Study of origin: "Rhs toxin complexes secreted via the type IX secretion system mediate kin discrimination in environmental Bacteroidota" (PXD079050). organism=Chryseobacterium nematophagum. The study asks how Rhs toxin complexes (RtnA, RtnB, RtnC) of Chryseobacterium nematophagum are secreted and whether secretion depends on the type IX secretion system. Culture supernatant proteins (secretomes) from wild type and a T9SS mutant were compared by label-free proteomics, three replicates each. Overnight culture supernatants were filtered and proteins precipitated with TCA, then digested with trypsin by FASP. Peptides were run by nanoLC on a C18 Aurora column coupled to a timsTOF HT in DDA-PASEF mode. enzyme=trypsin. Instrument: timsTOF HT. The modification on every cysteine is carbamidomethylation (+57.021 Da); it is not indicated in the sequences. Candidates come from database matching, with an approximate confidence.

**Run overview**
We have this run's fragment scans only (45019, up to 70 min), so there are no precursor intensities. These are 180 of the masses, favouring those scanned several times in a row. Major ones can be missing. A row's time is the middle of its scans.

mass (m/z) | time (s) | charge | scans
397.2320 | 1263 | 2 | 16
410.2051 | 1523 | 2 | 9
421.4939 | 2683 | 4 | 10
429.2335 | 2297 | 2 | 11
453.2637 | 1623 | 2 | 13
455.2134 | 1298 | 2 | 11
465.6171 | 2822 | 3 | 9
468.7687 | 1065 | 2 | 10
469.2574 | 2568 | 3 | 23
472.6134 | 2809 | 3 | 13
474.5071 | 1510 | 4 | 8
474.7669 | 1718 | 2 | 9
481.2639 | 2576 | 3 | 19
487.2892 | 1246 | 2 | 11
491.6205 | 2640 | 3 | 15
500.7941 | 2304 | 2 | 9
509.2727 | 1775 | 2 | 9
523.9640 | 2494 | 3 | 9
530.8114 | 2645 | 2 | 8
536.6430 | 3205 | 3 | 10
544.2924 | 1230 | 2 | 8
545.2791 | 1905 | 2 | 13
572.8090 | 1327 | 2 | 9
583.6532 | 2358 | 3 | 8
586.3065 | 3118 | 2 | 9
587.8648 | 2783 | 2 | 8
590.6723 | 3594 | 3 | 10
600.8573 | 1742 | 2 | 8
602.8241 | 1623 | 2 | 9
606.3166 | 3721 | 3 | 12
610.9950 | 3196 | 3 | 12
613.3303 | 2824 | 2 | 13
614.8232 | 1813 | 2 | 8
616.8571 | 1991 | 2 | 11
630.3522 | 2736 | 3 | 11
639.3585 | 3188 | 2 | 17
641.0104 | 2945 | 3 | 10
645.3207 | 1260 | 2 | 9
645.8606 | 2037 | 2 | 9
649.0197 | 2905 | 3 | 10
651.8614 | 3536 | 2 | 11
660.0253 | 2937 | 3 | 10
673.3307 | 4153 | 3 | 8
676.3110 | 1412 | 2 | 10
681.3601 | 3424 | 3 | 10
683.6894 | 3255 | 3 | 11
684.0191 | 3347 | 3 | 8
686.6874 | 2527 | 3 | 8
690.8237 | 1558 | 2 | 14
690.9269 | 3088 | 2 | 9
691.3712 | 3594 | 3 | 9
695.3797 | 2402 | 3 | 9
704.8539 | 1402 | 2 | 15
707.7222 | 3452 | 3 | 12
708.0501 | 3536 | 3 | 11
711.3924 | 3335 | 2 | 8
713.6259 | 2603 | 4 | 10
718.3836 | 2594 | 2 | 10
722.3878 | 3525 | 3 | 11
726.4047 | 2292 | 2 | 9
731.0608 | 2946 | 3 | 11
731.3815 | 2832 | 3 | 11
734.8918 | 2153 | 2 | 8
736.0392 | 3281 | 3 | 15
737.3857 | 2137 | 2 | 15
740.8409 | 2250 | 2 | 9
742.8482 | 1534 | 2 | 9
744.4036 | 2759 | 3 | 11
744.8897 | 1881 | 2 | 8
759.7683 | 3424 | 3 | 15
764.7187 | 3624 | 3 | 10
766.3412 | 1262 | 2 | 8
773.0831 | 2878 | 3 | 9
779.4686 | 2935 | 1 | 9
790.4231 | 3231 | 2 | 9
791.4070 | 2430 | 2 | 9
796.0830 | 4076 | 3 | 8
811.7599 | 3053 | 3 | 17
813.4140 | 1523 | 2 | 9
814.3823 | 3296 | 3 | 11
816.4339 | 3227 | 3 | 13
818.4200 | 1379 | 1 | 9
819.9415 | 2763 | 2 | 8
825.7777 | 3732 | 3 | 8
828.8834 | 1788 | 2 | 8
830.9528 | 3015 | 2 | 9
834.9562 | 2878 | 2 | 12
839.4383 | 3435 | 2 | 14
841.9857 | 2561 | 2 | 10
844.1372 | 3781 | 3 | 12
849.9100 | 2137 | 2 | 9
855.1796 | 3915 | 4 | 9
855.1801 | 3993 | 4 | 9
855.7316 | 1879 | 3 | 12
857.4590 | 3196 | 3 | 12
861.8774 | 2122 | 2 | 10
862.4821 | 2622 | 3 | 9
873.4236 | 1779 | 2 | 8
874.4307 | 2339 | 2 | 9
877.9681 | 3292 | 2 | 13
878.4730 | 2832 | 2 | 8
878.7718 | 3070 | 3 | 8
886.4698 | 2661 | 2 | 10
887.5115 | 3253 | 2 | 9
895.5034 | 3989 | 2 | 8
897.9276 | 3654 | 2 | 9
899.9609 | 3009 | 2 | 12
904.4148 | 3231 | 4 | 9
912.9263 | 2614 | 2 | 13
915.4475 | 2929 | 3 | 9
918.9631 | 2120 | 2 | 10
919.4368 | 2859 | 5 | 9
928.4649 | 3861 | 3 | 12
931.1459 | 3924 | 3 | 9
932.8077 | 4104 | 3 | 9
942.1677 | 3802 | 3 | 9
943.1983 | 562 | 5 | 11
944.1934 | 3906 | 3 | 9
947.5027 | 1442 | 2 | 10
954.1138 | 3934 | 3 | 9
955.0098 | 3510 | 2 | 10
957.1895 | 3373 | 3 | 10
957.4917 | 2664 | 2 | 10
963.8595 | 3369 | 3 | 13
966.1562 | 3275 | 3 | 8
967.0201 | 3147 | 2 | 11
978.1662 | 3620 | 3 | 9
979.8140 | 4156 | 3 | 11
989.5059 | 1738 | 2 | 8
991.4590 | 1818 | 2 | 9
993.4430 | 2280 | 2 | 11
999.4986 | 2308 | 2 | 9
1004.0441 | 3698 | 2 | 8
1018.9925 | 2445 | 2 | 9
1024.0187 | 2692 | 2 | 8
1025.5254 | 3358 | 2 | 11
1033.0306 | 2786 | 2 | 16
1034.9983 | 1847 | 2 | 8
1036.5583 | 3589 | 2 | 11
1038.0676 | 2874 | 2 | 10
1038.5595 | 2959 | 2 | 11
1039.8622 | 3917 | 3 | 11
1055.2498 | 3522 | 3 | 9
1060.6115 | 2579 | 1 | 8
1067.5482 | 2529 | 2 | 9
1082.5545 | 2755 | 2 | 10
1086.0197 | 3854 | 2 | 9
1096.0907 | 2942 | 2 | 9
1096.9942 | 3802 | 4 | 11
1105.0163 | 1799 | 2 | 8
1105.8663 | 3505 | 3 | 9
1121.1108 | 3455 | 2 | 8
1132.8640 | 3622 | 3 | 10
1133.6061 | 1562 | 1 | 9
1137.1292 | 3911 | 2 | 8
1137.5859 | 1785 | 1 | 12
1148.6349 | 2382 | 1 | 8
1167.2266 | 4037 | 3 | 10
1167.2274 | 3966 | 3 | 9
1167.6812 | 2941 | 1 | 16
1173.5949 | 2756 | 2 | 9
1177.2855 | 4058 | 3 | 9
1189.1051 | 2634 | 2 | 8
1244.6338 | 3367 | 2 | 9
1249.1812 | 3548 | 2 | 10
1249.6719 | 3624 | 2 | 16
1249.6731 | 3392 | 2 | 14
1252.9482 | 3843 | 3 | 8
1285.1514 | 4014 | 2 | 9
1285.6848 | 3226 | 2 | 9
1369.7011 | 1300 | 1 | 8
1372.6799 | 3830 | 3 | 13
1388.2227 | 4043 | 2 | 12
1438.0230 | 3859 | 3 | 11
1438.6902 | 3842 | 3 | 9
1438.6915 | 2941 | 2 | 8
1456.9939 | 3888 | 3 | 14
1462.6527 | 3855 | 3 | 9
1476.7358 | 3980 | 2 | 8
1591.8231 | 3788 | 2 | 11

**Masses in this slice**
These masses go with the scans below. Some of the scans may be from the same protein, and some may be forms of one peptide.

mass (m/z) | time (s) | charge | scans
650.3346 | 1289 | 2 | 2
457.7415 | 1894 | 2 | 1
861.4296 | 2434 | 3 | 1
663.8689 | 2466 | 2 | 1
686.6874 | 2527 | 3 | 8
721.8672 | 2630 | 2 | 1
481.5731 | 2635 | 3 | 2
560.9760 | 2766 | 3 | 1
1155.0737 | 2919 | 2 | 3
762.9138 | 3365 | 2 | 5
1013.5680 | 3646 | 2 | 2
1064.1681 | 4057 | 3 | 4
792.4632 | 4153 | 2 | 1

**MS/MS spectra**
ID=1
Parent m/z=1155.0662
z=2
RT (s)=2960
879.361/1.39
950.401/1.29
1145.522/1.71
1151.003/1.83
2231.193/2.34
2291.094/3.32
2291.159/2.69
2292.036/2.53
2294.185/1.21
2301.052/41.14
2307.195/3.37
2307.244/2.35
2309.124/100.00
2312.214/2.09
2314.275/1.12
Candidate sequences:
1. THNSEYFASAVGEVNVVNLMK [60%]
From: Phosphoglucosamine mutase (glmM, A0A3M7LF06), if the peptide is right
Annotated peaks: 879.361 b7+, 950.401 b8+, 2309.124 p+

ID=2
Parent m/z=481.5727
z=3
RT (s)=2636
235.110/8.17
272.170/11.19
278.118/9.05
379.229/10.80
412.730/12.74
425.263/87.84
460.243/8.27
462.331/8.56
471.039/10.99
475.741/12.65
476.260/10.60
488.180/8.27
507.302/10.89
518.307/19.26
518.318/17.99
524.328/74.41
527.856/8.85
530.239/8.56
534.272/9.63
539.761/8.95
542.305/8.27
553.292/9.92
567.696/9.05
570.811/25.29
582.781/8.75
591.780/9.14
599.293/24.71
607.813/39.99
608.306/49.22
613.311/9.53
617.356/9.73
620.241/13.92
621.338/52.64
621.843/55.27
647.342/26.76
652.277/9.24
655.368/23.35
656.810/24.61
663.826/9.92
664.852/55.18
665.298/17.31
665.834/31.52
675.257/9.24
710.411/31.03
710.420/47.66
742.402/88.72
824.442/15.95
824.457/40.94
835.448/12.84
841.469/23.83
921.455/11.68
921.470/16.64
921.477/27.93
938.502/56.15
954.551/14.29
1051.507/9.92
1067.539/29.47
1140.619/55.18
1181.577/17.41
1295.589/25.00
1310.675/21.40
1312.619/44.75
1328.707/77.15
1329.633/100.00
Candidate sequences:
1. IDFENNWVHLR [90%]
From: Phosphoglucosamine mutase (glmM, A0A3M7LF06)
Annotated peaks: 412.730 y6++, 425.263 y3+, 507.302 y4-NH3+, 524.328 y4+, 534.272 y8++, 599.293 y9-NH3++, 607.813 y9++, 656.810 y10-NH3++, 710.411 y5+, 824.457 y6+, 921.470 y7-NH3+, 938.502 y7+, 1067.539 y8+, 1312.619 y10-NH3+, 1329.633 y10+
Probably mixed in: LSTGELVSHFVPR (3+), giving 272.170 y2+, 518.307 y4+, 655.368 y5+, 742.402 y6+, 841.469 y7+, 954.551 y8+, 1140.619 y10+

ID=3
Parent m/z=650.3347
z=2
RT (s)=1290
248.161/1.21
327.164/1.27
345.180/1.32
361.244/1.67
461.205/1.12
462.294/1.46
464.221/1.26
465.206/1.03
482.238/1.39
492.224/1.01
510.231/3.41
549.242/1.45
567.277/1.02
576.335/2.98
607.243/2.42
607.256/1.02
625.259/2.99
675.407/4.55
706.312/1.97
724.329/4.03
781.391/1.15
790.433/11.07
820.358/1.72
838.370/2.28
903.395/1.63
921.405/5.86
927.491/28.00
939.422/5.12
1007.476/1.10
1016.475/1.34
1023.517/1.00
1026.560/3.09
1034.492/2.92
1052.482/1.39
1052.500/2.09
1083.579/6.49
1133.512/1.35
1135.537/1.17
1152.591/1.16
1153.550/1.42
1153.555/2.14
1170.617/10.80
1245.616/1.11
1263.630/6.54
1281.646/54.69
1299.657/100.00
Candidate sequences:
1. ESGVHDVNTLTK [99%]
From: Thioredoxin (D1632_01380, A0A3M7LEZ3)
Annotated peaks: 248.161 y2+, 361.244 y3+, 461.205 b9-H2O++, 462.294 y4+, 482.238 a5+, 492.224 b5-H2O+, 510.231 b5+, 576.335 y5+, 607.243 b6-H2O+, 625.259 b6+, 675.407 y6+, 706.312 b7-H2O+, 724.329 b7+, 790.433 y7+, 820.358 b8-H2O+, 838.370 b8+, 921.405 b9-H2O+, 927.491 y8+, 939.422 b9+, 1026.560 y9+, 1034.492 b10-H2O+, 1052.500 b10+, 1083.579 y10+, 1135.537 b11-H2O+, 1152.591 y11-H2O+, 1153.550 b11+, 1170.617 y11+, 1299.657 p+

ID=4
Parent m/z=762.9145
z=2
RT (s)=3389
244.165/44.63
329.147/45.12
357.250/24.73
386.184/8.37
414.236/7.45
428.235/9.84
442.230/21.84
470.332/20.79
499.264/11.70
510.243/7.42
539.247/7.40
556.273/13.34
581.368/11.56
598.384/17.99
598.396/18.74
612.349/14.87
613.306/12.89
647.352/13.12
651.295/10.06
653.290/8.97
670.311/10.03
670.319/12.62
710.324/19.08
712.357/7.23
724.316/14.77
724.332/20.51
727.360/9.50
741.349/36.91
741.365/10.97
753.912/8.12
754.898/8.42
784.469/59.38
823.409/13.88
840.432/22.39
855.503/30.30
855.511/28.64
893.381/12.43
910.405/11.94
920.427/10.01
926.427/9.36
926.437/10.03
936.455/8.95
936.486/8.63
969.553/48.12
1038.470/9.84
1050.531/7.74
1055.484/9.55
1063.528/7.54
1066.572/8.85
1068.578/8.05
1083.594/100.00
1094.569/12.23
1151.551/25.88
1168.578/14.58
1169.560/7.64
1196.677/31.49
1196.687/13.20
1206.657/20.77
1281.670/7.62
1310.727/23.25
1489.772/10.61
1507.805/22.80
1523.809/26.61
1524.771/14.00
Candidate sequences:
1. DVNLNNAWQLIPK [99%]
From: DUF1735 domain-containing protein (D1632_04395, A0A3M7LEB5)
Annotated peaks: 244.165 y2+, 329.147 b3+, 357.250 y3+, 386.184 int AWQ, 414.236 a4+, 442.230 b4+, 470.332 y4+, 499.264 int AWQL, 539.247 b5-NH3+, 556.273 b5+, 581.368 y5-NH3+, 598.396 y5+, 647.352 y11-NH3++, 653.290 b6-NH3+, 670.319 b6+, 724.332 b7-NH3+, 741.349 b7+, 753.912 p-H2O++, 784.469 y6+, 855.511 y7+, 910.405 b8-NH3+, 969.553 y8+, 1038.470 b9-NH3+, 1055.484 b9+, 1066.572 y9-NH3+, 1083.594 y9+, 1151.551 b10-NH3+, 1168.578 b10+, 1196.677 y10+, 1281.670 b11+, 1310.727 y11+

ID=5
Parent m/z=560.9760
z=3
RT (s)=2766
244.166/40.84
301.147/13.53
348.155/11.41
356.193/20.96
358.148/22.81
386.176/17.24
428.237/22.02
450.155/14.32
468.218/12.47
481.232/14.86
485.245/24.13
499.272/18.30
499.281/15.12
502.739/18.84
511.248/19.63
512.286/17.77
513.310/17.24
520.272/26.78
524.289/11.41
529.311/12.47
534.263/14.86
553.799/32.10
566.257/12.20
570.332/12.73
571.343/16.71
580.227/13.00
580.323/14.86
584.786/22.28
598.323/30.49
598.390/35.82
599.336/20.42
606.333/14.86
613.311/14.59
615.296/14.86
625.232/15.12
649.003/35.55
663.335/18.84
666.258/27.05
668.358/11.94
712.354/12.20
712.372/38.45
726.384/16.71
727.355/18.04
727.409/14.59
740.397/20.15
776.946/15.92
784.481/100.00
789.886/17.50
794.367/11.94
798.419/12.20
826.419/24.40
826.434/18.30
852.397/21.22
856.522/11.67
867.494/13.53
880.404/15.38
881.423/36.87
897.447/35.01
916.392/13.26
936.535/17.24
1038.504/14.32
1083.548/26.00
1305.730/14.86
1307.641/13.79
Against scan 4, this peptide measures about 156.09 Da heavier. Recurring here: that scan's y2+, y5+ and y6+. Shifted by that mass: that scan's b3+ to 485.245 (b4+ here), b4+ to 598.323 (b5+ here), b5+ to 712.372 (b6+ here), b6+ to 826.419 (b7+ here), b7+ to 897.447 (b8+ here).
Candidate sequences:
1. RDVNLNNAWQLIPK [99%]
From: DUF1735 domain-containing protein (D1632_04395, A0A3M7LEB5)
Annotated peaks: 244.166 y2+, 468.218 b4-NH3+, 485.245 b4+, 570.332 a5+, 580.323 b5-H2O+, 598.323 b5+, 598.390 y5+, 712.372 b6+, 784.481 y6+, 798.419 a7+, 826.419 b7+, 897.447 b8+, 1083.548 b9+, 1307.641 b11-NH3+

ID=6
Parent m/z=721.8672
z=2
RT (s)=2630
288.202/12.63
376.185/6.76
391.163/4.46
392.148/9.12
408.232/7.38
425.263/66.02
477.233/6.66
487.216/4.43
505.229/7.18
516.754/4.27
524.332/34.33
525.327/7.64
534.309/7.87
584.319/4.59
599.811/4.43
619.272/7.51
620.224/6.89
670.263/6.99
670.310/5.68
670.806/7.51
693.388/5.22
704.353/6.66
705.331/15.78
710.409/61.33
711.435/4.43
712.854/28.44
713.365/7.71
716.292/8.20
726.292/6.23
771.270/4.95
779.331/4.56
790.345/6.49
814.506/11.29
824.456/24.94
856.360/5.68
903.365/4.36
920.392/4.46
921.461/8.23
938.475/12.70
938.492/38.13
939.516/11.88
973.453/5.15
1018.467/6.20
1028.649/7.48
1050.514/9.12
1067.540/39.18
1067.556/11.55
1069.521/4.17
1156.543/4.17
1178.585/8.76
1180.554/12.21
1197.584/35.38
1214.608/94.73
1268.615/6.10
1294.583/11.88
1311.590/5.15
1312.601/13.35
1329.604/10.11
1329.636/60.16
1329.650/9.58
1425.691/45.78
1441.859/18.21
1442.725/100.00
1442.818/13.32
Same neutral mass as scan 2, at another charge and at about the same time. Shared peaks include scan 2's y3+, y4+, y5+, y6+, y7+, y8+ and y10+.
Candidate sequences:
1. IDFENNWVHLR [99%]
From: Phosphoglucosamine mutase (glmM, A0A3M7LF06)
Annotated peaks: 288.202 y2+, 376.185 b3+, 391.163 int FEN, 392.148 int DFE, 408.232 y3-NH3+, 425.263 y3+, 477.233 a4+, 487.216 b4-H2O+, 505.229 b4+, 524.332 y4+, 619.272 b5+, 693.388 y5-NH3+, 710.409 y5+, 712.854 p-H2O++, 716.292 b6-NH3+, 824.456 y6+, 921.461 y7-NH3+, 938.492 y7+, 1018.467 b8+, 1050.514 y8-NH3+, 1067.540 y8+, 1197.584 y9-NH3+, 1214.608 y9+, 1268.615 b10+, 1312.601 y10-NH3+, 1329.636 y10+, 1442.725 p+

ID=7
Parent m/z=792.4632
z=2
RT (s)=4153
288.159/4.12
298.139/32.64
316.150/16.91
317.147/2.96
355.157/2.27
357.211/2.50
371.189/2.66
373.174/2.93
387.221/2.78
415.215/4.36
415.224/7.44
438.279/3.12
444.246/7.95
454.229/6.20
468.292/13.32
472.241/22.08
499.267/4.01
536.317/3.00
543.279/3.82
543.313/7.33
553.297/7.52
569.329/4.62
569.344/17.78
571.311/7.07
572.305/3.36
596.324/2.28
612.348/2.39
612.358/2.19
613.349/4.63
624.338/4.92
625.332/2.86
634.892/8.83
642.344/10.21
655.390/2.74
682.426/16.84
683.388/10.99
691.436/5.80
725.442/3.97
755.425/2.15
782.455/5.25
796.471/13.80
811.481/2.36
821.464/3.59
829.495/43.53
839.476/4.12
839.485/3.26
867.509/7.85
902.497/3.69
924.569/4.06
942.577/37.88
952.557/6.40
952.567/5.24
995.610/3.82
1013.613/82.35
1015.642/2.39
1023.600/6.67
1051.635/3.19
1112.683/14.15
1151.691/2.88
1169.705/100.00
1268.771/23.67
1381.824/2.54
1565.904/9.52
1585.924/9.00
Candidate sequences:
1. DSLVGVALFLTHLAK [99%]
From: Phosphoglucosamine mutase (glmM, A0A3M7LF06)
Annotated peaks: 288.159 a3+, 298.139 b3-H2O+, 316.150 b3+, 357.211 int SLVG, 387.221 a4+, 415.215 b4+, 444.246 a5+, 454.229 b5-H2O+, 468.292 y4+, 472.241 b5+, 499.267 int FLTH, 543.313 a6+, 553.297 b6-H2O+, 569.344 y5+, 571.311 b6+, 624.338 b7-H2O+, 634.892 y12++, 642.344 b7+, 682.426 y6+, 691.436 y13++, 755.425 b8+, 811.481 y7-H2O+, 829.495 y7+, 902.497 b9+, 924.569 y8-H2O+, 942.577 y8+, 995.610 y9-H2O+, 1013.613 y9+, 1112.683 y10+, 1151.691 y11-H2O+, 1169.705 y11+, 1268.771 y12+

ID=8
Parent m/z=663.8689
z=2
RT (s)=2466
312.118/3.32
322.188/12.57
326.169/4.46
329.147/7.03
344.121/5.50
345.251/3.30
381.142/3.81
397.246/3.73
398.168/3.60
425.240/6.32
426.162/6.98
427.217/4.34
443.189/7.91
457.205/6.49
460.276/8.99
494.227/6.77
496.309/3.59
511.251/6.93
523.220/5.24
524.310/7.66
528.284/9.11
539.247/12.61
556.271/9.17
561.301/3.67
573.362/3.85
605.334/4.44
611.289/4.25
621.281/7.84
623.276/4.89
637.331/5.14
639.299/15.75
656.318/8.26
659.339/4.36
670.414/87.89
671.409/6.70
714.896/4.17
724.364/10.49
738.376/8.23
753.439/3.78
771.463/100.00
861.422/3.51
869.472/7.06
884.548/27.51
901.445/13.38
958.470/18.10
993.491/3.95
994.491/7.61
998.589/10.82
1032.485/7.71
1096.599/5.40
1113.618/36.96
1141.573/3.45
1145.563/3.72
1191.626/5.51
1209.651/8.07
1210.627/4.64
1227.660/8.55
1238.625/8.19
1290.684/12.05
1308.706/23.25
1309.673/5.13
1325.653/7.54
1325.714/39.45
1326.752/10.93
Candidate sequences:
1. VNDNLTPLDVVK [99%]
From: Phosphoglucosamine mutase (glmM, A0A3M7LF06)
Annotated peaks: 312.118 b3-NH3+, 326.169 int PLD, 329.147 b3+, 344.121 int NDN, 345.251 y3+, 425.240 int PLDV, 426.162 b4-NH3+, 427.217 int TPLD, 443.189 b4+, 457.205 int NDNL, 460.276 y4+, 524.310 int PLDVV, 539.247 b5-NH3+, 556.271 b5+, 573.362 y5+, 605.334 y11-H2O++, 670.414 y6+, 771.463 y7+, 884.548 y8+, 998.589 y9+, 1096.599 y10-NH3+, 1113.618 y10+, 1209.651 y11-H2O+, 1210.627 y11-NH3+, 1227.660 y11+

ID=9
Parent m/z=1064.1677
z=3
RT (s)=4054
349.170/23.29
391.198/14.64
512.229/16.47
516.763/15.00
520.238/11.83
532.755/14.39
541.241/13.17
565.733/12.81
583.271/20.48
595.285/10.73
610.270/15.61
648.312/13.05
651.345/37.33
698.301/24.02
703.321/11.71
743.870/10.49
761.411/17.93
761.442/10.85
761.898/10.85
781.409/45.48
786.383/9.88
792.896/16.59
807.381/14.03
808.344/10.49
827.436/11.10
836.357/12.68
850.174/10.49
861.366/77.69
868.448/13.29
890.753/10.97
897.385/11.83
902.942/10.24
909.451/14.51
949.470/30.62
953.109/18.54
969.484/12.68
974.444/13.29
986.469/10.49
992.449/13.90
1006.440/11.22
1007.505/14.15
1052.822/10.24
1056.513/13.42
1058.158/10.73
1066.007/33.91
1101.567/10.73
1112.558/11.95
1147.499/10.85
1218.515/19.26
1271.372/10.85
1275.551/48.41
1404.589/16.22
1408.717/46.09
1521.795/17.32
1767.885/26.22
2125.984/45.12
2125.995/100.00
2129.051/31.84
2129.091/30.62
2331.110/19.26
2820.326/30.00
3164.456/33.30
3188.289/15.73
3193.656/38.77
Candidate sequences: unidentified
A peptide near this m/z would explain some peaks: LTTPYGTFNTQAIIYTQGASQAYDAYDSK (3+), giving 349.170 y3+, 583.271 y5+, 698.301 y6+, 861.366 y7+, 1275.551 y12+, 1408.717 b13+, 1521.795 b14+, 2129.051 b20+

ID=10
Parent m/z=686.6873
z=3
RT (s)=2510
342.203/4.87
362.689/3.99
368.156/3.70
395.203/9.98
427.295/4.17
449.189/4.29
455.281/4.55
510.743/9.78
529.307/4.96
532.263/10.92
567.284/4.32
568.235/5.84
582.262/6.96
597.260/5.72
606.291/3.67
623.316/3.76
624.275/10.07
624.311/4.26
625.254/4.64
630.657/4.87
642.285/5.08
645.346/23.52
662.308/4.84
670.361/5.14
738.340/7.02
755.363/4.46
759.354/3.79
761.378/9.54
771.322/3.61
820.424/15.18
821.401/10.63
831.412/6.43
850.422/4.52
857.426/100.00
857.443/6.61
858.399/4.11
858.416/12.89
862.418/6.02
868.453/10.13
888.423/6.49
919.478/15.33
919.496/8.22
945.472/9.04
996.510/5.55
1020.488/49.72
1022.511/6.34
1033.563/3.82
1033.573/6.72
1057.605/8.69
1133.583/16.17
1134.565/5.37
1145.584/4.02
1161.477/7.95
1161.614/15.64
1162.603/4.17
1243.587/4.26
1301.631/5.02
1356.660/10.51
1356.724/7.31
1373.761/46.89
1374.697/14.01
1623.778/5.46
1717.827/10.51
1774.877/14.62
Candidate sequences:
1. AVIGGEGNGGIIYPDLHYGR [90%]
From: Phosphoglucosamine mutase (glmM, A0A3M7LF06)
Annotated peaks: 395.203 y3+, 510.743 y8++, 532.263 y4+, 567.284 y9++, 645.346 y5+, 738.340 b9-NH3+, 755.363 b9+, 857.426 y7+, 1020.488 y8+, 1133.583 y9+, 1717.827 y16+

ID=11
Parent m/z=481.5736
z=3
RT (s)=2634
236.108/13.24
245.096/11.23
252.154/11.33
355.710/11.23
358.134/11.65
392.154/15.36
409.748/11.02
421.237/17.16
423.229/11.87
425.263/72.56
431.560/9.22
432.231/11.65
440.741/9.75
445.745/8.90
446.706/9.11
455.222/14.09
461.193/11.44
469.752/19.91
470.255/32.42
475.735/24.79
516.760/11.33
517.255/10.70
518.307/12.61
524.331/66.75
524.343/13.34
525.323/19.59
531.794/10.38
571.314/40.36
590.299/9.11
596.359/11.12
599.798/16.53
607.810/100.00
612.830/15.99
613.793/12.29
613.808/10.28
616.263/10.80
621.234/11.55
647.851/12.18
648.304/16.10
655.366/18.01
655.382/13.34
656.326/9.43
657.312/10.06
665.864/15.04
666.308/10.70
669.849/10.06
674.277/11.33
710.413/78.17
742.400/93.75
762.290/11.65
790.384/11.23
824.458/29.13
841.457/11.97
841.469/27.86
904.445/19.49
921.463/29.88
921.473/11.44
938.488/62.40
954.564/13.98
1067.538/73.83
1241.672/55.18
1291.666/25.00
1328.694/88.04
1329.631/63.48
The same precursor as scan 2 and at about the same time. Shared peaks include that scan's y3+, y4+, y5+, y6+, y7+, y8+, y9++ and y10+.
Candidate sequences:
1. IDFENNWVHLR [90%]
From: Phosphoglucosamine mutase (glmM, A0A3M7LF06)
Annotated peaks: 355.710 y5++, 358.134 int ENN, 425.263 y3+, 469.752 y7++, 524.331 y4+, 607.810 y9++, 656.326 y10-H2O++, 710.413 y5+, 824.458 y6+, 921.473 y7-NH3+, 938.488 y7+, 1067.538 y8+, 1329.631 y10+
Probably mixed in: LSTGELVSHFVPR (3+), giving 518.307 y4+, 655.366 y5+, 742.400 y6+, 841.469 y7+, 1241.672 y11+, 1328.694 y12+

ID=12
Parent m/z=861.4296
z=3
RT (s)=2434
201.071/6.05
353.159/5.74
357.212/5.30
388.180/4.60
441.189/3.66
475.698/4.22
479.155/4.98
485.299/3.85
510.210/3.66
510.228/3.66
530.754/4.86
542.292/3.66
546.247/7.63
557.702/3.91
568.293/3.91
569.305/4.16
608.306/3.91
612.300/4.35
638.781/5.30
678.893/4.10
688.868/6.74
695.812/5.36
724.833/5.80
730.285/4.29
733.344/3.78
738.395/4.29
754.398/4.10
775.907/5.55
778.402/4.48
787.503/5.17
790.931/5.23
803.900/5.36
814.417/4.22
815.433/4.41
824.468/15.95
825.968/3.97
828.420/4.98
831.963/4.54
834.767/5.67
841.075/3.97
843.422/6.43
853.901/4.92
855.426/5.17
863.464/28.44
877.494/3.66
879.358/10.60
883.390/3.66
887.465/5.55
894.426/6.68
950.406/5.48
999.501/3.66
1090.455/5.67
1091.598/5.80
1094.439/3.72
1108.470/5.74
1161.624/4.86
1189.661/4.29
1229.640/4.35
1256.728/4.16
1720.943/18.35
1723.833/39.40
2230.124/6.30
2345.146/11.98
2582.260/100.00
Candidate sequences:
1. THNSEYFASAVGEVNVVNLM(+15.99)KEK [90%]
From: Phosphoglucosamine mutase (glmM, A0A3M7LF06)
Annotated peaks: 353.159 b3+, 475.698 b8++, 510.210 b9-H2O++, 778.402 y6+, 855.426 p-H2O+++, 877.494 y7+, 879.358 b7+, 894.426 b17-NH3++, 950.406 b8+, 1090.455 b10-H2O+, 1108.470 b10+, 1189.661 y10+, 2230.124 y20+, 2582.260 p+

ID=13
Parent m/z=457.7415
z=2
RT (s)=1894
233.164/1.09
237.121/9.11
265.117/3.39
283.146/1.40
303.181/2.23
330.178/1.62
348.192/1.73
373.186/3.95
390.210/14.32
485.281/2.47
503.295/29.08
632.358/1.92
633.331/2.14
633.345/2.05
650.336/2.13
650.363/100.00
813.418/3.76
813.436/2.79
Candidate sequences:
1. TYFLSAGR [99%]
From: DUF1735 domain-containing protein (D1632_04395, A0A3M7LEB5)
Annotated peaks: 237.121 a2+, 265.117 b2+, 303.181 y3+, 348.192 int FLS, 373.186 y4-NH3+, 390.210 y4+, 485.281 y5-H2O+, 503.295 y5+, 632.358 y6-H2O+, 633.331 y6-NH3+, 650.363 y6+, 813.418 y7+

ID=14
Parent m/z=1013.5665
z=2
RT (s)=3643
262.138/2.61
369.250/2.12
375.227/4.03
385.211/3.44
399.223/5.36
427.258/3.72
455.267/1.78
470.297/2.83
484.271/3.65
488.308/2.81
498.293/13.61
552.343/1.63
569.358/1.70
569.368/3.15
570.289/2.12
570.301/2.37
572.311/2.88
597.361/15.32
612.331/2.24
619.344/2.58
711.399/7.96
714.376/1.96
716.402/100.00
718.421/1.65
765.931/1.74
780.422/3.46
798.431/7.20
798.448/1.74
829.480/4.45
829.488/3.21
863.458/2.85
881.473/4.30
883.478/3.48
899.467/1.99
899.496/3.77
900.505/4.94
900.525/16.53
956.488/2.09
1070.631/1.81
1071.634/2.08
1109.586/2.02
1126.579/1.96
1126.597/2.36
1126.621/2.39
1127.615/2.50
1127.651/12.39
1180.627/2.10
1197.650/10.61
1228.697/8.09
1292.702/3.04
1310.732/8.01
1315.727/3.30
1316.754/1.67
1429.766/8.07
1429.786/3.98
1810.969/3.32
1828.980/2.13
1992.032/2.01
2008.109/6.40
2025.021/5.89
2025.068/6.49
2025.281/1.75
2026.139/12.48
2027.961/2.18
Candidate sequences:
1. VVLDAVNSTGGIAIPMLLDK [99%]
From: Phosphoglucosamine mutase (glmM, A0A3M7LF06)
Annotated peaks: 262.138 y2+, 375.227 y3+, 399.223 int VLDA, 427.258 b4+, 455.267 int IPML, 470.297 y4-H2O+, 488.308 y4+, 498.293 b5+, 569.368 a6+, 597.361 b6+, 619.344 y5+, 711.399 b7+, 716.402 y6+, 780.422 b8-H2O+, 798.431 b8+, 829.488 y7+, 881.473 b9-H2O+, 899.496 b9+, 900.525 y8+, 1070.631 y10+, 1071.634 y10+ M+1, 1109.586 b12-NH3+, 1126.621 b12+, 1127.615 b12+ M+1, 1127.651 y11+, 1180.627 b13-NH3+, 1197.650 b13+, 1228.697 y12+, 1292.702 b14-H2O+, 1310.732 b14+, 1315.727 y13+, 1429.766 y14+, 1810.969 y18-NH3+, 2026.139 p+

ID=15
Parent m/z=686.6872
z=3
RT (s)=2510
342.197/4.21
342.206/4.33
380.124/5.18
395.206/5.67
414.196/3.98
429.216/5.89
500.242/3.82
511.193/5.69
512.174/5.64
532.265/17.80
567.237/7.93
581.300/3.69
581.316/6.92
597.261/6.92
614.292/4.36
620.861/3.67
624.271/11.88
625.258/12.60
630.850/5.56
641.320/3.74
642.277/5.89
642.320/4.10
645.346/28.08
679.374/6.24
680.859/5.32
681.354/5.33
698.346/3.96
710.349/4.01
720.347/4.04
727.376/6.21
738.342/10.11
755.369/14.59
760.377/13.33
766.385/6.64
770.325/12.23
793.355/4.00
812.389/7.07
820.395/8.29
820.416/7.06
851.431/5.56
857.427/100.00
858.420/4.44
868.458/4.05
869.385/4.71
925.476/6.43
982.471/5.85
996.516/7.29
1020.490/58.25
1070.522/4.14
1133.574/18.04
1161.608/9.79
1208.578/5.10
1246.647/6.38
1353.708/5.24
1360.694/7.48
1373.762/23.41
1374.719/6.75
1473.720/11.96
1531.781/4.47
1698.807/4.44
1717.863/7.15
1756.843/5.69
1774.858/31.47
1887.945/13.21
Same precursor as scan 10 and at about the same time. The peaks in common include scan 10's b9+, y3+, y4+, y5+, y7+, y8+ and y9+.
Candidate sequences:
1. AVIGGEGNGGIIYPDLHYGR [99%]
From: Phosphoglucosamine mutase (glmM, A0A3M7LF06)
Annotated peaks: 395.206 y3+, 429.216 y7++, 532.265 y4+, 645.346 y5+, 680.859 y12++, 681.354 y12++ M+1, 698.346 b8+, 727.376 a9+, 738.342 b9-NH3+, 755.369 b9+, 760.377 y6+, 766.385 y14++, 812.389 b10+, 857.427 y7+, 925.476 b11+, 1020.490 y8+, 1133.574 y9+, 1246.647 y10+, 1360.694 y12+, 1531.781 y14+, 1756.843 y17-H2O+, 1774.858 y17+, 1887.945 y18+

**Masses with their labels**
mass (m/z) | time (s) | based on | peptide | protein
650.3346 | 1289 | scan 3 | ESGVHDVNTLTK | Thioredoxin (A0A3M7LEZ3)
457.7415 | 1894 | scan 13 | TYFLSAGR | DUF1735 domain-containing protein (A0A3M7LEB5)
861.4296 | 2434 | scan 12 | THNSEYFASAVGEVNVVNLM(+15.99)KEK | glmM
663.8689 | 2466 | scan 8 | VNDNLTPLDVVK | glmM
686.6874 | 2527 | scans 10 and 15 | AVIGGEGNGGIIYPDLHYGR | glmM
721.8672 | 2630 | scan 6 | IDFENNWVHLR | glmM
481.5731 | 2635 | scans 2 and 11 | IDFENNWVHLR | glmM
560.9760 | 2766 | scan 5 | RDVNLNNAWQLIPK | DUF1735 domain-containing protein (A0A3M7LEB5)
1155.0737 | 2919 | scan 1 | THNSEYFASAVGEVNVVNLMK (uncertain) | glmM, if the peptide is right
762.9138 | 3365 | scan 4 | DVNLNNAWQLIPK | DUF1735 domain-containing protein (A0A3M7LEB5)
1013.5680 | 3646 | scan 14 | VVLDAVNSTGGIAIPMLLDK | glmM
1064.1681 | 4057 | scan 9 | unlabelled | -
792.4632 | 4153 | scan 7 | DSLVGVALFLTHLAK | glmM

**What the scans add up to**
- Scans 2, 6, 7, 8, 10, 11, 12, 14 and 15: 6 peptides of Phosphoglucosamine mutase (glmM, A0A3M7LF06). These scans cover residues 18-29, 185-204, 303-325, 327-361 and 415-425 of its 460 residues. Scan 1 may belong here too.
- Scans 4, 5 and 13: 3 peptides of DUF1735 domain-containing protein (D1632_04395, A0A3M7LEB5). These scans cover residues 69-90 of its 171 residues.